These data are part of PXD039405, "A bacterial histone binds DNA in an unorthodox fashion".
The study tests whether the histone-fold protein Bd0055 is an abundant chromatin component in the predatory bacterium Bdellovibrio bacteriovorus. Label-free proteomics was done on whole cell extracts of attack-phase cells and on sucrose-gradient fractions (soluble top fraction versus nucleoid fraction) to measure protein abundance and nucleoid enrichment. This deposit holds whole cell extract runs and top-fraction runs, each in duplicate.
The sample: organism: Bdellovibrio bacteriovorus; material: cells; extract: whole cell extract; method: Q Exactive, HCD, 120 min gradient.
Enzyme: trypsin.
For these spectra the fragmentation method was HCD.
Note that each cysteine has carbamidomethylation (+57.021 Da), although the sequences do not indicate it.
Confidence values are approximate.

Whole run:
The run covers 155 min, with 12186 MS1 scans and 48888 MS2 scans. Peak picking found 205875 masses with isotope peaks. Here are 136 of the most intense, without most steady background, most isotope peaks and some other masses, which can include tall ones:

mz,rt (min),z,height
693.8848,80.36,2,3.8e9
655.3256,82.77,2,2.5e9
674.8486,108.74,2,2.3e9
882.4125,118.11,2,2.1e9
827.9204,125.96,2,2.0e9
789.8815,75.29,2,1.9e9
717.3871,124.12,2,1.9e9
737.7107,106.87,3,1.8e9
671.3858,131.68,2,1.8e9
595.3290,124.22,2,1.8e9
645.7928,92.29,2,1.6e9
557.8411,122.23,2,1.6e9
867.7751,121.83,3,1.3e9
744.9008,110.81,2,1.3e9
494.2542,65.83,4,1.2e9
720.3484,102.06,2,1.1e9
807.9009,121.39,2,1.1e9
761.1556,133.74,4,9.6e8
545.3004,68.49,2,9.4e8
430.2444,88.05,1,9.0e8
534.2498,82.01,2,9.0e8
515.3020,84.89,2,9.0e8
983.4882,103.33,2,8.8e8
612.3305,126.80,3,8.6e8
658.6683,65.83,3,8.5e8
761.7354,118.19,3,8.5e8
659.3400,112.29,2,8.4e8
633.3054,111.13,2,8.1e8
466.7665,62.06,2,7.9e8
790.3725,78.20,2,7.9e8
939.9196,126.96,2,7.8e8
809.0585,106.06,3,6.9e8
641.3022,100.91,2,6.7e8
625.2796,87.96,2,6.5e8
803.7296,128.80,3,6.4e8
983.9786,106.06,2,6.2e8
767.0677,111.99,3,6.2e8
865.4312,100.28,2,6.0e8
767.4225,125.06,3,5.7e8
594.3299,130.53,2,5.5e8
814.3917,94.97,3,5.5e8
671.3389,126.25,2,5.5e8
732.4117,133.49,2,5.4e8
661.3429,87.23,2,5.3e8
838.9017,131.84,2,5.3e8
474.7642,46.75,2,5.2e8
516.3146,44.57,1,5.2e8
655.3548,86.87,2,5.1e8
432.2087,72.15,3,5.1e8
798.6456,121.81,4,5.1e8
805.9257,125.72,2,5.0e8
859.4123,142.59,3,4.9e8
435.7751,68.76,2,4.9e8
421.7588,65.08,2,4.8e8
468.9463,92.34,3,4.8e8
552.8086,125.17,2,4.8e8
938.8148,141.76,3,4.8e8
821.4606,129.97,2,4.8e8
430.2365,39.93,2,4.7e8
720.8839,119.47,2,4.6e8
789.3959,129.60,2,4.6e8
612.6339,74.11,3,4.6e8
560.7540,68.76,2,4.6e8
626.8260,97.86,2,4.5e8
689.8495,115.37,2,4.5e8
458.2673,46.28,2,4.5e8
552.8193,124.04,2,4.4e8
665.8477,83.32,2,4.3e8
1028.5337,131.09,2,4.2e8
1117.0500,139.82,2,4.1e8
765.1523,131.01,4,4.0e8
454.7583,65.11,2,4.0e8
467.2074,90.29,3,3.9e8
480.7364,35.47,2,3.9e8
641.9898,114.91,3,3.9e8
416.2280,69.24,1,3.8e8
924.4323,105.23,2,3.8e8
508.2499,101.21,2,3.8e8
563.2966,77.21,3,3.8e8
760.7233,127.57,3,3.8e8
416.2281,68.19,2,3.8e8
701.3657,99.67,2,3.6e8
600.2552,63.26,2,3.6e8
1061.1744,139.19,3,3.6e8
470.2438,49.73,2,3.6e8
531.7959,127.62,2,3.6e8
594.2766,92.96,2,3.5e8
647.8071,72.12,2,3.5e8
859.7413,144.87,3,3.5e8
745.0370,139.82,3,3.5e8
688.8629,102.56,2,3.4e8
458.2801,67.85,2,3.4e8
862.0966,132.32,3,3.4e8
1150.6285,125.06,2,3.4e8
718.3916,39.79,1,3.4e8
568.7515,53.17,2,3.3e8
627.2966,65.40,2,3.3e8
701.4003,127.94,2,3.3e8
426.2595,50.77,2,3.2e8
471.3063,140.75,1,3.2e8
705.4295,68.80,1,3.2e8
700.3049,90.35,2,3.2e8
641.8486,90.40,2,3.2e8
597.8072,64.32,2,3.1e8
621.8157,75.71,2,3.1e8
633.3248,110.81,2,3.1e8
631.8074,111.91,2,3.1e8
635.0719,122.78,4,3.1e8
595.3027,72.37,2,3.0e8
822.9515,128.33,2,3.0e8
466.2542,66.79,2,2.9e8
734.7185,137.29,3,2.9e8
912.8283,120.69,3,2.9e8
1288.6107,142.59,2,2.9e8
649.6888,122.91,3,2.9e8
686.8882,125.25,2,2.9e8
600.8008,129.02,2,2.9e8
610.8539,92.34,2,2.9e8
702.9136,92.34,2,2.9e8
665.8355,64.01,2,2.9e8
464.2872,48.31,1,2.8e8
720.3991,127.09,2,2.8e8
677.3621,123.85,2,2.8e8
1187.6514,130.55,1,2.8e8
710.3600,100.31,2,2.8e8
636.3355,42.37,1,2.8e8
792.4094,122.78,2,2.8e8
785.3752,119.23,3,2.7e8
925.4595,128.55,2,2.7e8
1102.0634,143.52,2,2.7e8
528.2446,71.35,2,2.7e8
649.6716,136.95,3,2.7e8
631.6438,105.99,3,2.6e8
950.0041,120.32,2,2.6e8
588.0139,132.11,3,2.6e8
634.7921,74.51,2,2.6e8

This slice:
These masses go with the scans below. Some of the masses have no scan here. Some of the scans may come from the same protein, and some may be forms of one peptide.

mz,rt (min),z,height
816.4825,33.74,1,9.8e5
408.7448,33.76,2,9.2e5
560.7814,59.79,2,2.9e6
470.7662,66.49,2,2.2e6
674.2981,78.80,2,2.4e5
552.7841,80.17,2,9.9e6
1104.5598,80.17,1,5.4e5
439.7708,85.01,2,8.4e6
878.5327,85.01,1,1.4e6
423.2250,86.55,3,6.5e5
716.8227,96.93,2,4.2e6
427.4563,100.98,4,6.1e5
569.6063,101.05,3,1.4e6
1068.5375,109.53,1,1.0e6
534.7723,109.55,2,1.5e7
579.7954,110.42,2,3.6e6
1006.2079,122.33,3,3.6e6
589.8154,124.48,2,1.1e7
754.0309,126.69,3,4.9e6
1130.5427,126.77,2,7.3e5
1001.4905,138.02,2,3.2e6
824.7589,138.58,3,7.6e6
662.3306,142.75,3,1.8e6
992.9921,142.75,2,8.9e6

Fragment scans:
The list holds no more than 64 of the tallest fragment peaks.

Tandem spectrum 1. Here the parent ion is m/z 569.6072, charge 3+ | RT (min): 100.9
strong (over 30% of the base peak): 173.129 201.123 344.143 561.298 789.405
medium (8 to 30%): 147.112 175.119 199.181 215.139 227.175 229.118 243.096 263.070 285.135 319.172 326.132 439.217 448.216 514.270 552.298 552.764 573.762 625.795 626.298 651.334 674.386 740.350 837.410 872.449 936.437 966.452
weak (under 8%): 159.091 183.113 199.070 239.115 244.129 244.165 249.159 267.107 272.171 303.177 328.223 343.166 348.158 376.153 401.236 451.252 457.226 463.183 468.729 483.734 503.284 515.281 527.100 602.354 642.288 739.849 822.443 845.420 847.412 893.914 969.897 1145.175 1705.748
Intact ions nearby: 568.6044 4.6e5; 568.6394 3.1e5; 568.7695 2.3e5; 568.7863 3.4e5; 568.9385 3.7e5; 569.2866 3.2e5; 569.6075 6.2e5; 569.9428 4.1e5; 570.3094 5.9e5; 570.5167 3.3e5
Leading candidate: DLDIFHEWHNQPR
How sure: confident
Protein: Aerobactin siderophore biosynthesis protein iucB (iucB, Q6MMQ1)
Annotated peaks: b3 344.143, a2 201.123, y7 966.452, b2 229.118, b4-H2O 439.217, b3-H2O 326.132, y6 837.410, y4 514.270, y9 2+ isotope 626.298, y5 651.334, y9 2+ 625.795, FH internal 285.135, y1 175.119, Imm-W 159.091, y2 272.171, b4 457.226, y11 2+ 739.849, y7 2+ 483.734, HE internal 267.107, HE-CO internal 239.115

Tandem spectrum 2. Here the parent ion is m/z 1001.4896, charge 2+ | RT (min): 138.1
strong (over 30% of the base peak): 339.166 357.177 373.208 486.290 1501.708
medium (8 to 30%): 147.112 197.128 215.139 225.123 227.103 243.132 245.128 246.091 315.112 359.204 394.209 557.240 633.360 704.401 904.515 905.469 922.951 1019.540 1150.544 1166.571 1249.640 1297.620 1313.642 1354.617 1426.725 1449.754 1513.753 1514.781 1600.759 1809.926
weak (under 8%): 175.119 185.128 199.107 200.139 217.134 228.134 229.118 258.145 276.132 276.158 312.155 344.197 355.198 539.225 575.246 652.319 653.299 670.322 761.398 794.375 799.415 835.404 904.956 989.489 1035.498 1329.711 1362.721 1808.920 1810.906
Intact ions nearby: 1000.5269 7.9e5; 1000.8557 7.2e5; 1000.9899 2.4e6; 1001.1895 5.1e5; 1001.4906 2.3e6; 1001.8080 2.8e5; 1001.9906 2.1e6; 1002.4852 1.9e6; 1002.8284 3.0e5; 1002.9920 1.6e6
Leading candidate: EINMSLFM[+15.9949]DSLAFLPEK picked at isotope +1
How sure: confident
Protein: Uncharacterized protein (Bd2737, Q6MJN5)
Annotated peaks: y3 373.208, b3-H2O 339.166, b3 357.177, y4 486.290, y11 1313.642, a2 215.139, y11-CH4SO 1249.640, PE internal 227.103, y13-CH4SO 1449.754, y6 704.401, y5 633.360, b2 243.132, y13 1513.753, b2-H2O 225.123, NM internal 246.091, y10 1166.571, y9 1019.540, y1 147.112, y8 904.515, b5-H2O 557.240, y12 1426.725, b7 835.404, y2-H2O 258.145, PE-CO internal 199.107, y2 276.158, IN-CO internal 200.139, b6-H2O 670.322, IN internal 228.134, b5 575.246, y3-H2O 355.198, LA internal 185.128, y12-CH4SO 1362.721

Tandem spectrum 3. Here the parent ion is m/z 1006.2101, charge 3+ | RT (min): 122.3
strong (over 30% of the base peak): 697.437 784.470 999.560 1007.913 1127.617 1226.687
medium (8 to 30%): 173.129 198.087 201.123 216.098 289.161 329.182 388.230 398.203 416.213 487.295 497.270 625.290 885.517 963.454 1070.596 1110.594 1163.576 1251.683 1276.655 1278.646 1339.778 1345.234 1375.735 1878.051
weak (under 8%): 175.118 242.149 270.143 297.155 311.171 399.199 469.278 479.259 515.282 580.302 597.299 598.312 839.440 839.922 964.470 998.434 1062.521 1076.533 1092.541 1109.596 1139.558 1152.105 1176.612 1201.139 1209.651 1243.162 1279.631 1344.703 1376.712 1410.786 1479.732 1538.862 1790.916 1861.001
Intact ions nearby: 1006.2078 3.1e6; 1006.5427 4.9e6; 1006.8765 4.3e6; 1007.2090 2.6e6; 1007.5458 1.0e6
Leading candidate: SLQSVTVTDAHPEIQALVGANTSPLVVNR
How sure: confident
Protein: Aerobactin siderophore biosynthesis protein iucB (iucB, Q6MMQ1)
Annotated peaks: y11 1127.617, y6 697.437, y9 999.560, y7 784.470, y12 1226.687, b4-H2O 398.203, a2 173.129, y3 388.230, y18 1878.051, y8 885.517, y10 1070.596, b2 201.123, y24 2+ 1251.683, b3 329.182, b5-H2O 497.270, y11-NH3 1110.594, b4 416.213, y2 289.161, y4 487.295, y13 1339.778, QS-H2O internal 198.087, QS internal 216.098, y1 175.118, y26 2+ 1344.703, y14 1410.786, y11-H2O 1109.596, y15 1538.862, LQ internal 242.149, y18-NH3 1861.001, y23 2+ 1201.139, b3-H2O 311.171, y12-NH3 1209.651, b17 1790.916, b6-H2O 598.312, b16 2+ 839.440, b5 515.282, b11 1139.558, y24-NH3 2+ 1243.162

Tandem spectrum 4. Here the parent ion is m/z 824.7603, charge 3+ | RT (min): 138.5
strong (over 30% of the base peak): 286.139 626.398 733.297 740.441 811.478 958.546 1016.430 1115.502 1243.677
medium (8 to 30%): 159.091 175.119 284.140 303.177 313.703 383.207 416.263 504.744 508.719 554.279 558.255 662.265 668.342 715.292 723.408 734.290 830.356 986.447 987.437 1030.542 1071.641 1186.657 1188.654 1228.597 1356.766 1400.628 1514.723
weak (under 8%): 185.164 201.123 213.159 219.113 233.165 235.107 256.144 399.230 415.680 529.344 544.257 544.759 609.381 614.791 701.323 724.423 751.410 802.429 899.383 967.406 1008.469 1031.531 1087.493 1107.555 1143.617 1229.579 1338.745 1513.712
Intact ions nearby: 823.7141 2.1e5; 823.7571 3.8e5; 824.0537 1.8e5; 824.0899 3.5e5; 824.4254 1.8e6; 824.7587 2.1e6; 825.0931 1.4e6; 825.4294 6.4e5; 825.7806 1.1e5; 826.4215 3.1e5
Leading candidate: KDESSDAPWVLGDLFANPLLQR picked at isotope +1
How sure: confident
Protein: CBS domain-containing protein (Bd3203, Q6MIF6)
Annotated peaks: y7 811.478, y8 958.546, y5 626.398, y6 740.441, b9 1016.430, y11 1243.677, b10 1115.502, b7 733.297, LGD internal 286.139, b13 1400.628, PW internal 284.140, y12 1356.766, y10 1186.657, y9 1071.641, y1 175.119, b11 1228.597, y3 416.263, PWV internal 383.207, PWVLGD internal 668.342, b9 2+ 508.719, b6 662.265, y2 303.177, y5 2+ 313.703, y6-NH3 723.408, b10 2+ 558.255, b7-H2O 715.292, b14 isotope 1514.723, b8 830.356, Imm-W 159.091, VL-CO internal 185.164, PW-CO internal 256.144, b11 2+ 614.791, y3-NH3 399.230, y4 529.344, b8 2+ 415.680, VL internal 213.159, FA internal 219.113, b14 1513.712, y12-H2O 1338.745

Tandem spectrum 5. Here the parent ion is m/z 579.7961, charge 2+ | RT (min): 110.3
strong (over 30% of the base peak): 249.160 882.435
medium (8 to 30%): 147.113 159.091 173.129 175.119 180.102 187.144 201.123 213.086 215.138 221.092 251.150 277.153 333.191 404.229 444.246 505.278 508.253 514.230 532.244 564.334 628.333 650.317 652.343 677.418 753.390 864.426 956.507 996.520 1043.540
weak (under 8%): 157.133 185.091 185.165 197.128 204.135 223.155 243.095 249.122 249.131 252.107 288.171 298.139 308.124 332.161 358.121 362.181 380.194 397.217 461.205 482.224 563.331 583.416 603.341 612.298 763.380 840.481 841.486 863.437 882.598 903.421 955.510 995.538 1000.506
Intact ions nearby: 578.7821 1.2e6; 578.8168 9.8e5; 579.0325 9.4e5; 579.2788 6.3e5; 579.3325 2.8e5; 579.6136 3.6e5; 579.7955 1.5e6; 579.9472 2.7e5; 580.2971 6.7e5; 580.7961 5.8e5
Leading candidate: YLETFTAWK
How sure: confident
Protein: Aerobactin siderophore biosynthesis protein iucB (iucB, Q6MMQ1)
Annotated peaks: a2 249.160, y7 882.435, y2 333.191, b2 277.153, y6 753.390, y1 147.113, y4 505.278, y7-H2O 864.426, y5 652.343, y3 404.229, Imm-W 159.091, TF internal 249.122

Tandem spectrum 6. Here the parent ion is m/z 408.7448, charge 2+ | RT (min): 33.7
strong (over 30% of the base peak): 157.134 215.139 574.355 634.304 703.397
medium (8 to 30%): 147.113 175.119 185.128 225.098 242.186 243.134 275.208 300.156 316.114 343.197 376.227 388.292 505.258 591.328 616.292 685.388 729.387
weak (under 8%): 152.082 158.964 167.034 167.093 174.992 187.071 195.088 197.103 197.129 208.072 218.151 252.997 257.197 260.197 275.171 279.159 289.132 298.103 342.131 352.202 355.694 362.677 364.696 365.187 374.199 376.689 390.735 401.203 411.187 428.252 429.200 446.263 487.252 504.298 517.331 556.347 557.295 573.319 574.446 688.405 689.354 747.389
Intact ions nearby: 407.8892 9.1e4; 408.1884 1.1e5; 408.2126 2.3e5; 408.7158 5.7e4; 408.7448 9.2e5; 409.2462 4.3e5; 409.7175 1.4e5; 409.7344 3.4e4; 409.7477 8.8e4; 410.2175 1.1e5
Leading candidate: LEGELKK
How sure: fairly confident
Alternative assignments: IEGELKK (doubtful)
Protein: Uncharacterized protein (Bd2737, Q6MJN5)
Annotated peaks under the best match: y5 574.355, y6 703.397, a2 215.139, b2 243.134, LK internal 242.186, y2 275.208, y6-H2O 685.388, y1 147.113, y3 388.292, EGE internal 316.114, y6-H2O 2+ 343.197, b3 300.156, y2-H2O 257.197, EG internal 187.071, b4 429.200, EGE-H2O internal 298.103, a4 401.203, y4 517.331, y5-H2O 556.347, y6 2+ 352.202, b4-H2O 411.187, GELK internal 428.252

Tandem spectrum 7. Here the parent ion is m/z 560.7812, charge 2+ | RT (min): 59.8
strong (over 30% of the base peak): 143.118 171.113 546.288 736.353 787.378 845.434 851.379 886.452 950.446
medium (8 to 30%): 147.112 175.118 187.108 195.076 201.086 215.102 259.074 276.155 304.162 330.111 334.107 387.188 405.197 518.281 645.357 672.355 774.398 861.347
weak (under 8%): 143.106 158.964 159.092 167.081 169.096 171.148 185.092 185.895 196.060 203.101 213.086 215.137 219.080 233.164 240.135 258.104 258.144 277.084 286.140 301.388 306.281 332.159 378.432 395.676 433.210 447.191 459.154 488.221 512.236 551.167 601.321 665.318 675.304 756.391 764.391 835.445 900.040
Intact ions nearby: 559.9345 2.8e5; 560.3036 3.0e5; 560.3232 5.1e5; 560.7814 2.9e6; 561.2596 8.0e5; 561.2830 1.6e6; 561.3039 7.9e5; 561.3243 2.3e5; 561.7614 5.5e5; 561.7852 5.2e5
Leading candidate: AVVDAM[+15.9949]IEEK
How sure: confident
Protein: CBS domain-containing protein (Bd3203, Q6MIF6)
Annotated peaks: a2 143.118, y7 851.379, b2 171.113, y8-CH4SO 886.452, y8 950.446, y6 736.353, y7-CH4SO 787.378, y4 518.281, y6-CH4SO 672.355, DAM[+15.9949] internal 334.107, VD-CO internal 187.108, y3-H2O 387.188, y1 147.112, y3 405.197, VD internal 215.102, y2 276.155, y5 665.318, y2-H2O 258.144, VDA internal 286.140, AM[+15.9949] internal 219.080, y5-CH4SO 601.321, DAM[+15.9949]I internal 447.191
Likely also present: EM[+15.9949]AEVLEER [z=2] - y1 175.118, b2 277.084, y2 304.162, y4 546.288, y5 645.357, y6 774.398, y7 845.434

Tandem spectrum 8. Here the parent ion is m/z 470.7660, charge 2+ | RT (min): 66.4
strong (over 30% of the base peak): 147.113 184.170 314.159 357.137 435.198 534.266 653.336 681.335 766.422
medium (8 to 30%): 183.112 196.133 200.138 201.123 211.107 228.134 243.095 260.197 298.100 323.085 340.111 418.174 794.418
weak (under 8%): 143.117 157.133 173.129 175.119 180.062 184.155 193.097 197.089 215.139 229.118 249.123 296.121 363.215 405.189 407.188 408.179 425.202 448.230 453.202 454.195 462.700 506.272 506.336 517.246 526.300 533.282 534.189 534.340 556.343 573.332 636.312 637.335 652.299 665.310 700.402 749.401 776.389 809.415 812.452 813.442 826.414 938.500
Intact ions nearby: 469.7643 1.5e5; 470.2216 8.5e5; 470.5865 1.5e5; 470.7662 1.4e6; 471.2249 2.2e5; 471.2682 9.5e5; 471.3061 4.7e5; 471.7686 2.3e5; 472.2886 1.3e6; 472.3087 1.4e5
Leading candidate: RYDVFLK
How sure: fairly confident
Protein: Uncharacterized protein (Bd2737, Q6MJN5)
Annotated peaks: b5 681.335, b4 534.266, b3 435.198, y1 147.113, a6 766.422, a5 653.336, b6 794.418, y2 260.197, b3-NH3 418.174, y4 506.336, a4 506.272

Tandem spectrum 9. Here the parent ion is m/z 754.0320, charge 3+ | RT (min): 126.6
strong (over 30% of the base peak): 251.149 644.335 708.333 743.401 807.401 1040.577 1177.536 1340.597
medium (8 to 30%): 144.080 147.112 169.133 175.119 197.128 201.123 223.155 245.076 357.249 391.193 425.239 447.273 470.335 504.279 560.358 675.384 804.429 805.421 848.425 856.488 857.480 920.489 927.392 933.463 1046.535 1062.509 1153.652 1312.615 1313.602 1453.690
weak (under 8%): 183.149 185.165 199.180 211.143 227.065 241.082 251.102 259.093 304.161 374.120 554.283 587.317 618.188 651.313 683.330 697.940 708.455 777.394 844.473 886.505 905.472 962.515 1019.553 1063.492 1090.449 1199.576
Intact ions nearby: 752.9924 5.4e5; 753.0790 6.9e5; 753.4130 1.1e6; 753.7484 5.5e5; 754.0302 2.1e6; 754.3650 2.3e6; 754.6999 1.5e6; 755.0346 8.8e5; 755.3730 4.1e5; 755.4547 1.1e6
Leading candidate: HLPVLDEEEDYIVGM[+15.9949]LSER
How sure: confident
Protein: CBS domain-containing protein (Bd3203, Q6MIF6)
Annotated peaks: y6 708.333, b10 1177.536, y7 807.401, y6-CH4SO 644.335, y7-CH4SO 743.401, b11 1340.597, b2 251.149, y8 920.489, b6 675.384, b7 804.429, b5 560.358, b8 933.463, b4 447.273, a2 223.155, y3 391.193, y8-CH4SO 856.488, y4 504.279, y1 175.119, PV internal 197.128, b9 1062.509, b12 1453.690, PVLD internal 425.239, DE internal 245.076, LS internal 201.123, PV-CO internal 169.133, y5 651.313, y2 304.161, DEE internal 374.120, PVLDE internal 554.283, LP internal 211.143, y9-CH4SO 1019.553, EE-H2O internal 241.082, EE internal 259.093, y5-CH4SO 587.317, LP-CO internal 183.149, DE-H2O internal 227.065, a8 905.472

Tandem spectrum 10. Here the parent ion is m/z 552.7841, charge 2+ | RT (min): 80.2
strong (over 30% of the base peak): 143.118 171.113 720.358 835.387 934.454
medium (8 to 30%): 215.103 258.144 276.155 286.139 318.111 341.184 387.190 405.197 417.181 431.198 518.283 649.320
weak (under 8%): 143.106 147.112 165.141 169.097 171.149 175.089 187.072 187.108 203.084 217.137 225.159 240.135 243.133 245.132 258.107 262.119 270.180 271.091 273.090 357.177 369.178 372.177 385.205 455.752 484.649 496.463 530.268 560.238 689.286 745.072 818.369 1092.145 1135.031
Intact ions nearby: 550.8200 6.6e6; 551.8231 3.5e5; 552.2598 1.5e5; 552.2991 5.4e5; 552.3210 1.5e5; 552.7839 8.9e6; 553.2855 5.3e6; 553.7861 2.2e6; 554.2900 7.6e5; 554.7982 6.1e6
Compared with scan 7, the neutral mass is about 15.99 Da lighter. Recurring here: that scan's b2, y1, y2, y3 and y4. Moved by the same mass: scan 7's y5 to 649.320, y6 to 720.358, y7 to 835.387, y8 to 934.454.
Leading candidate: AVVDAMIEEK
How sure: confident
Protein: CBS domain-containing protein (Bd3203, Q6MIF6)
Annotated peaks: a2 143.118, y8 934.454, b2 171.113, y7 835.387, y6 720.358, y4 518.283, y3 405.197, VDA internal 286.139, y2 276.155, DAM internal 318.111, y3-H2O 387.190, y5 649.320, VD internal 215.103, y2-H2O 258.144, DAMI internal 431.198, VDAM internal 417.181, y1 147.112, VD-CO internal 187.108, IEE internal 372.177, AM internal 203.084, DA internal 187.072, IE internal 243.133, b3 270.180, MI-CO internal 217.137, b4 385.205, MI internal 245.132, AM-CO internal 175.089

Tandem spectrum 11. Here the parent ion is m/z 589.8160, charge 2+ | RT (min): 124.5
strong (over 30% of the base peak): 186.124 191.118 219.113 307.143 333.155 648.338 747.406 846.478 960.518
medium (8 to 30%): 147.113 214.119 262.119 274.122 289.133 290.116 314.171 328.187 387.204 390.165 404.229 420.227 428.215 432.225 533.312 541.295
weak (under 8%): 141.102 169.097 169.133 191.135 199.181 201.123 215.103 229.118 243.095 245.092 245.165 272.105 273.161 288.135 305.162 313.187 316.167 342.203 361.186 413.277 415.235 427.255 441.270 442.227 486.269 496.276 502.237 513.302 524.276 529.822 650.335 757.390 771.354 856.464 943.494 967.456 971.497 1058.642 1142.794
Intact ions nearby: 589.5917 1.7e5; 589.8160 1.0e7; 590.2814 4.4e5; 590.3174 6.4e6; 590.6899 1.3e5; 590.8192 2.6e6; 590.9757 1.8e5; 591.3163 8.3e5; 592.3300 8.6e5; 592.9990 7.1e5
Leading candidate: AFNVVDLICK
How sure: confident
Protein: Uncharacterized protein (Bd2737, Q6MJN5)
Annotated peaks: a2 191.118, y2 307.143, y6 747.406, y5 648.338, b3 333.155, b2 219.113, y8 960.518, NV-CO internal 186.124, y7 846.478, y4 533.312, y3 420.227, FN internal 262.119, VDL internal 328.187, NV internal 214.119, y2-H2O 289.133, NVVD internal 428.215, y1 147.113, a4 404.229, b4 432.225, VVD internal 314.171, IC internal 274.122, y2-NH3 290.116, LIC internal 387.204, FNV internal 361.186, VVDL internal 427.255, NVV internal 313.187, y8-NH3 943.494, DL internal 229.118, VDLI internal 441.270, VD internal 215.103, DLI internal 342.203, DL-CO internal 201.123, a3 305.162

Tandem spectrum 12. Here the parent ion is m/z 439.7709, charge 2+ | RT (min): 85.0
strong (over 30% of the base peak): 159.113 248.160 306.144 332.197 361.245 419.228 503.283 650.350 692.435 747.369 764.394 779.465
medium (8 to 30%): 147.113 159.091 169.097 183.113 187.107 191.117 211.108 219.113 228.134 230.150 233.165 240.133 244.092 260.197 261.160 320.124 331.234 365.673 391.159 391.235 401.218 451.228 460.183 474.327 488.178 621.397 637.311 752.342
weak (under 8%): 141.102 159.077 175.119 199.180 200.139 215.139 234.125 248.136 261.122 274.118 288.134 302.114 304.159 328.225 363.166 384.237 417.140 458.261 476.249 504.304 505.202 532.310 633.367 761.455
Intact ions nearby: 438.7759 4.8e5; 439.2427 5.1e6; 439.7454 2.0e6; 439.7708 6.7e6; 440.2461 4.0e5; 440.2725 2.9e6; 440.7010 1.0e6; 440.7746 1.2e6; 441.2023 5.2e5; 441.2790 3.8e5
Leading candidate: VSAFLITK
How sure: confident
Protein: CBS domain-containing protein (Bd3203, Q6MIF6)
Annotated peaks: y7 779.465, SAF internal 306.144, y6 692.435, SAFL internal 419.228, a2 159.113, y2 248.160, AFL internal 332.197, y3 361.245, y1 147.113, y5 621.397, b2 187.107, y4 474.327, b2-H2O 169.097, a3 230.150, b3-H2O 240.133, SAF-H2O internal 288.134, LIT internal 328.225, y7-H2O 761.455

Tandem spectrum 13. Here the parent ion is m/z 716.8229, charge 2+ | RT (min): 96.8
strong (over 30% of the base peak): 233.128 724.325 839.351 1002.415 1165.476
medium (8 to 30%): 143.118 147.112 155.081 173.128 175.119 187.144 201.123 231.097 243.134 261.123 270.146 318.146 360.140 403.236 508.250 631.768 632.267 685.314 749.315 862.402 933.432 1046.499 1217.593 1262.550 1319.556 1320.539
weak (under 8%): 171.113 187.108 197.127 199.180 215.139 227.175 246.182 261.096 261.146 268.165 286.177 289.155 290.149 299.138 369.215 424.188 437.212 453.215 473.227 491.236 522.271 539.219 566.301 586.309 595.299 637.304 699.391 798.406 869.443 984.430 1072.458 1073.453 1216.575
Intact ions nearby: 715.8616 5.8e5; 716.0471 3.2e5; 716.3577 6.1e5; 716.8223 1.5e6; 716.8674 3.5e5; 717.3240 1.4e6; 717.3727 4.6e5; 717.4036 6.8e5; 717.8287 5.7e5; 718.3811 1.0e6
Leading candidate: LGPYYDSEAFDR
How sure: confident
Protein: Aerobactin siderophore biosynthesis protein iucB (iucB, Q6MMQ1)
Annotated peaks: y8 1002.415, y7 839.351, PY-CO internal 233.128, y6 724.325, y9 1165.476, PY internal 261.123, y10 2+ isotope 632.267, y10 2+ 631.768, y1 175.119, GP internal 155.081, y4 508.250, GPY internal 318.146, a2 143.118, y11 1319.556, b2 171.113, y2 290.149, b3 268.165, y3 437.212, PYY internal 424.188

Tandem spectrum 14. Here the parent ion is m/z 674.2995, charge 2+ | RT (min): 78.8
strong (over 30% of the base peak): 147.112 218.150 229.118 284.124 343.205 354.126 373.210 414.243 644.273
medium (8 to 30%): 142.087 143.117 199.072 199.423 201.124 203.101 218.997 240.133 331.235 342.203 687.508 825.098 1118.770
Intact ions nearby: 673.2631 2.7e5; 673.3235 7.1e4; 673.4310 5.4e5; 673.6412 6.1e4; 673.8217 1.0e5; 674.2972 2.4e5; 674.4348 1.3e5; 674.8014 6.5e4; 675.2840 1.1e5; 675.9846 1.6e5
Leading candidate: EVNDM[+15.9949]M[+15.9949]KSYAK
How sure: tentative
Protein: Uncharacterized protein (Bd2737, Q6MJN5), if the peptide is right
Annotated peaks: y1 147.112, b2 229.118, y2 218.150, a2 201.124

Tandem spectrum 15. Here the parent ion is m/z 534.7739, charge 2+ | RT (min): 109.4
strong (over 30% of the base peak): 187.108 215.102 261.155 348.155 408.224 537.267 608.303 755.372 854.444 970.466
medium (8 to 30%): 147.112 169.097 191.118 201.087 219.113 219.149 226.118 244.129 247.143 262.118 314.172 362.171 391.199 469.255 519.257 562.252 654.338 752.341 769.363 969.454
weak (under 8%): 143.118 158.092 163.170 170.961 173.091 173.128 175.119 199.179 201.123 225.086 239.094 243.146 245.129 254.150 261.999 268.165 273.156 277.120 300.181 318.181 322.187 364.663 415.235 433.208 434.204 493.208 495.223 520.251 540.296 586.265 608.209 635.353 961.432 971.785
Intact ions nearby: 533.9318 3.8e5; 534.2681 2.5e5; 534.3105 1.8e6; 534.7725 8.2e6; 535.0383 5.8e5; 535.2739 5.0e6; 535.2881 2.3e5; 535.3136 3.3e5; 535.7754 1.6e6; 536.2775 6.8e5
Leading candidate: VDVFAEFNK
How sure: confident
Protein: Uncharacterized protein (Bd2737, Q6MJN5)
Annotated peaks: y6 755.372, b2 215.102, y5 608.303, a2 187.108, y3 408.224, y2 261.155, FAE internal 348.155, y7 854.444, y4 537.267, b3 314.172, FA internal 219.113, VF-CO internal 219.149, y1 147.112, VF internal 247.143, y2-NH3 244.129, y3-NH3 391.199, DVF internal 362.171, y4-H2O 519.257, FA-CO internal 191.118, AE internal 201.087, FN internal 262.118, DVFA internal 433.208, VFA internal 318.181, y2-H2O 243.146, FAEF internal 495.223, EF internal 277.120, AE-CO internal 173.091

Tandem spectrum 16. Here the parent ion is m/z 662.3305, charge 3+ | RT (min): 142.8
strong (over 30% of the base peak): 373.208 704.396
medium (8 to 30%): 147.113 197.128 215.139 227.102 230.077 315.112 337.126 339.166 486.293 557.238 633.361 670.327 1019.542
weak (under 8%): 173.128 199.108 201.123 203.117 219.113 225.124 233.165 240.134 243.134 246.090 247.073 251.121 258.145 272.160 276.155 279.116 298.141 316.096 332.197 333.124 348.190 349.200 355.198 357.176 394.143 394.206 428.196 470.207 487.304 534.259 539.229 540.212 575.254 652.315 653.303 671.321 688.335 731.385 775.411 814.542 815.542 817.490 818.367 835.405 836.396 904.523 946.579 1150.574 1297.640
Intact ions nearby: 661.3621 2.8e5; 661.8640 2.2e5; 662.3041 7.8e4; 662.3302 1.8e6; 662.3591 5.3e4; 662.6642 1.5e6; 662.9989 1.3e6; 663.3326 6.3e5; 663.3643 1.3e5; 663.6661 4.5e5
Leading candidate: EINMSLFMDSLAFLPEK
How sure: confident
Protein: Uncharacterized protein (Bd2737, Q6MJN5)
Annotated peaks: y3 373.208, y6 704.396, b3-H2O 339.166, y5 633.361, y4 486.293, a2 215.139, PE internal 227.102, y9 1019.542, y1 147.113, b5-H2O 557.238, NMS-H2O internal 315.112, b6-H2O 670.327, SL-CO internal 173.128, b7 835.405, NM internal 246.090, y3-H2O 355.198, y7 817.490, SL internal 201.123, FMD internal 394.143, PE-CO internal 199.108, y8 904.523, b2 243.134, b2-H2O 225.124, b3 357.176, b5 575.254, y2 276.155, FM-CO internal 251.121, y2-H2O 258.145, MD internal 247.073, b6 688.335, b7-NH3 818.367, b4-H2O 470.207, AF internal 219.113, LAF internal 332.197, SLA internal 272.160, NMS internal 333.124, y11 1297.640, y10 1150.574, FM internal 279.116, SLF internal 348.190

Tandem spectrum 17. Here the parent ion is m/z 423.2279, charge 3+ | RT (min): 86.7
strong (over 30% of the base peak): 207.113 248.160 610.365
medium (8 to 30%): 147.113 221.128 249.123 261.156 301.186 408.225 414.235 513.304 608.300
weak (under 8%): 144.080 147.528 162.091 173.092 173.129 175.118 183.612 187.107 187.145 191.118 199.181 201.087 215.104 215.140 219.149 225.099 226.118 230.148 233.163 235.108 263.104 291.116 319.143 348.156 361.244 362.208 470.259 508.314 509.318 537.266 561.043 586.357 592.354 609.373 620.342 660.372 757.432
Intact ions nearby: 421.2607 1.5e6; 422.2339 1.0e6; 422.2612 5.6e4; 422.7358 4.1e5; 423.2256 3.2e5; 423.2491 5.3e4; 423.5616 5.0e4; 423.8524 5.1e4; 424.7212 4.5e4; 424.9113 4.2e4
Compared with scan 15, the neutral mass is about 199.13 Da heavier. Recurring here: that scan's y1, y2, y3, y4 and y5. Shifted by that mass: scan 15's b2 to 414.235 (b4 here), b3 to 513.304 (b5 here).
Leading candidate: AKVDVFAEFNK
How sure: confident
Protein: Uncharacterized protein (Bd2737, Q6MJN5)
Annotated peaks: y1 147.113, y2 261.156, y5 608.300, y3 408.225, b4 414.235, b5 513.304, y4 537.266, b6 660.372, FAE internal 348.156

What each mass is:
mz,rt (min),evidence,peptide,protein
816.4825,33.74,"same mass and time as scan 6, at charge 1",LEGELKK,Uncharacterized protein (Q6MJN5)
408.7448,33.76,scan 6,LEGELKK,Uncharacterized protein (Q6MJN5)
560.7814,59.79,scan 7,AVVDAM[+15.9949]IEEK,CBS domain-containing protein (Q6MIF6)
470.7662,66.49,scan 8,RYDVFLK,Uncharacterized protein (Q6MJN5)
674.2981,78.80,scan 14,EVNDM[+15.9949]M[+15.9949]KSYAK (only a guess),"Uncharacterized protein (Q6MJN5), if the peptide is right"
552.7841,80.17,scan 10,AVVDAMIEEK,CBS domain-containing protein (Q6MIF6)
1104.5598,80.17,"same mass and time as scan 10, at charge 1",AVVDAMIEEK,CBS domain-containing protein (Q6MIF6)
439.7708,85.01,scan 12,VSAFLITK,CBS domain-containing protein (Q6MIF6)
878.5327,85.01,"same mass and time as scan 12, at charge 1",VSAFLITK,CBS domain-containing protein (Q6MIF6)
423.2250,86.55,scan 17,AKVDVFAEFNK,Uncharacterized protein (Q6MJN5)
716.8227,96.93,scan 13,LGPYYDSEAFDR,iucB
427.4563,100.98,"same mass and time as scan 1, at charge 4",DLDIFHEWHNQPR,iucB
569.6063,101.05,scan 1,DLDIFHEWHNQPR,iucB
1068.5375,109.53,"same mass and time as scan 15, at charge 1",VDVFAEFNK,Uncharacterized protein (Q6MJN5)
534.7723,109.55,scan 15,VDVFAEFNK,Uncharacterized protein (Q6MJN5)
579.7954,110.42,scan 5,YLETFTAWK,iucB
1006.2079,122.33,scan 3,SLQSVTVTDAHPEIQALVGANTSPLVVNR,iucB
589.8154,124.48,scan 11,AFNVVDLICK,Uncharacterized protein (Q6MJN5)
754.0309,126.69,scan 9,HLPVLDEEEDYIVGM[+15.9949]LSER,CBS domain-containing protein (Q6MIF6)
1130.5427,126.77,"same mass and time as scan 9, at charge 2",HLPVLDEEEDYIVGM[+15.9949]LSER,CBS domain-containing protein (Q6MIF6)
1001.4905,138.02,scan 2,EINMSLFM[+15.9949]DSLAFLPEK picked at isotope +1,Uncharacterized protein (Q6MJN5)
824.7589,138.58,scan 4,KDESSDAPWVLGDLFANPLLQR picked at isotope +1,CBS domain-containing protein (Q6MIF6)
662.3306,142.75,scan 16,EINMSLFMDSLAFLPEK,Uncharacterized protein (Q6MJN5)
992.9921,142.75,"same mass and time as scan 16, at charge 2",EINMSLFMDSLAFLPEK,Uncharacterized protein (Q6MJN5)

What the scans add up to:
- Scans 1, 3, 5 and 13: 4 peptides of Aerobactin siderophore biosynthesis protein iucB (iucB, Q6MMQ1). These scans cover residues 71-99, 163-175, 227-238 and 290-298 of its 326 residues.
- Scans 2, 6, 8, 11, 15, 16 and 17: 6 peptides of Uncharacterized protein (Bd2737, Q6MJN5). These scans cover residues 12-22, 27-33, 40-46, 66-82 and 116-125 of its 125 residues. Scan 14 may belong here too.
- Scans 4, 7, 9, 10 and 12: 4 peptides of CBS domain-containing protein (Bd3203, Q6MIF6). These scans cover residues 36-54, 85-102 and 125-146 of its 156 residues.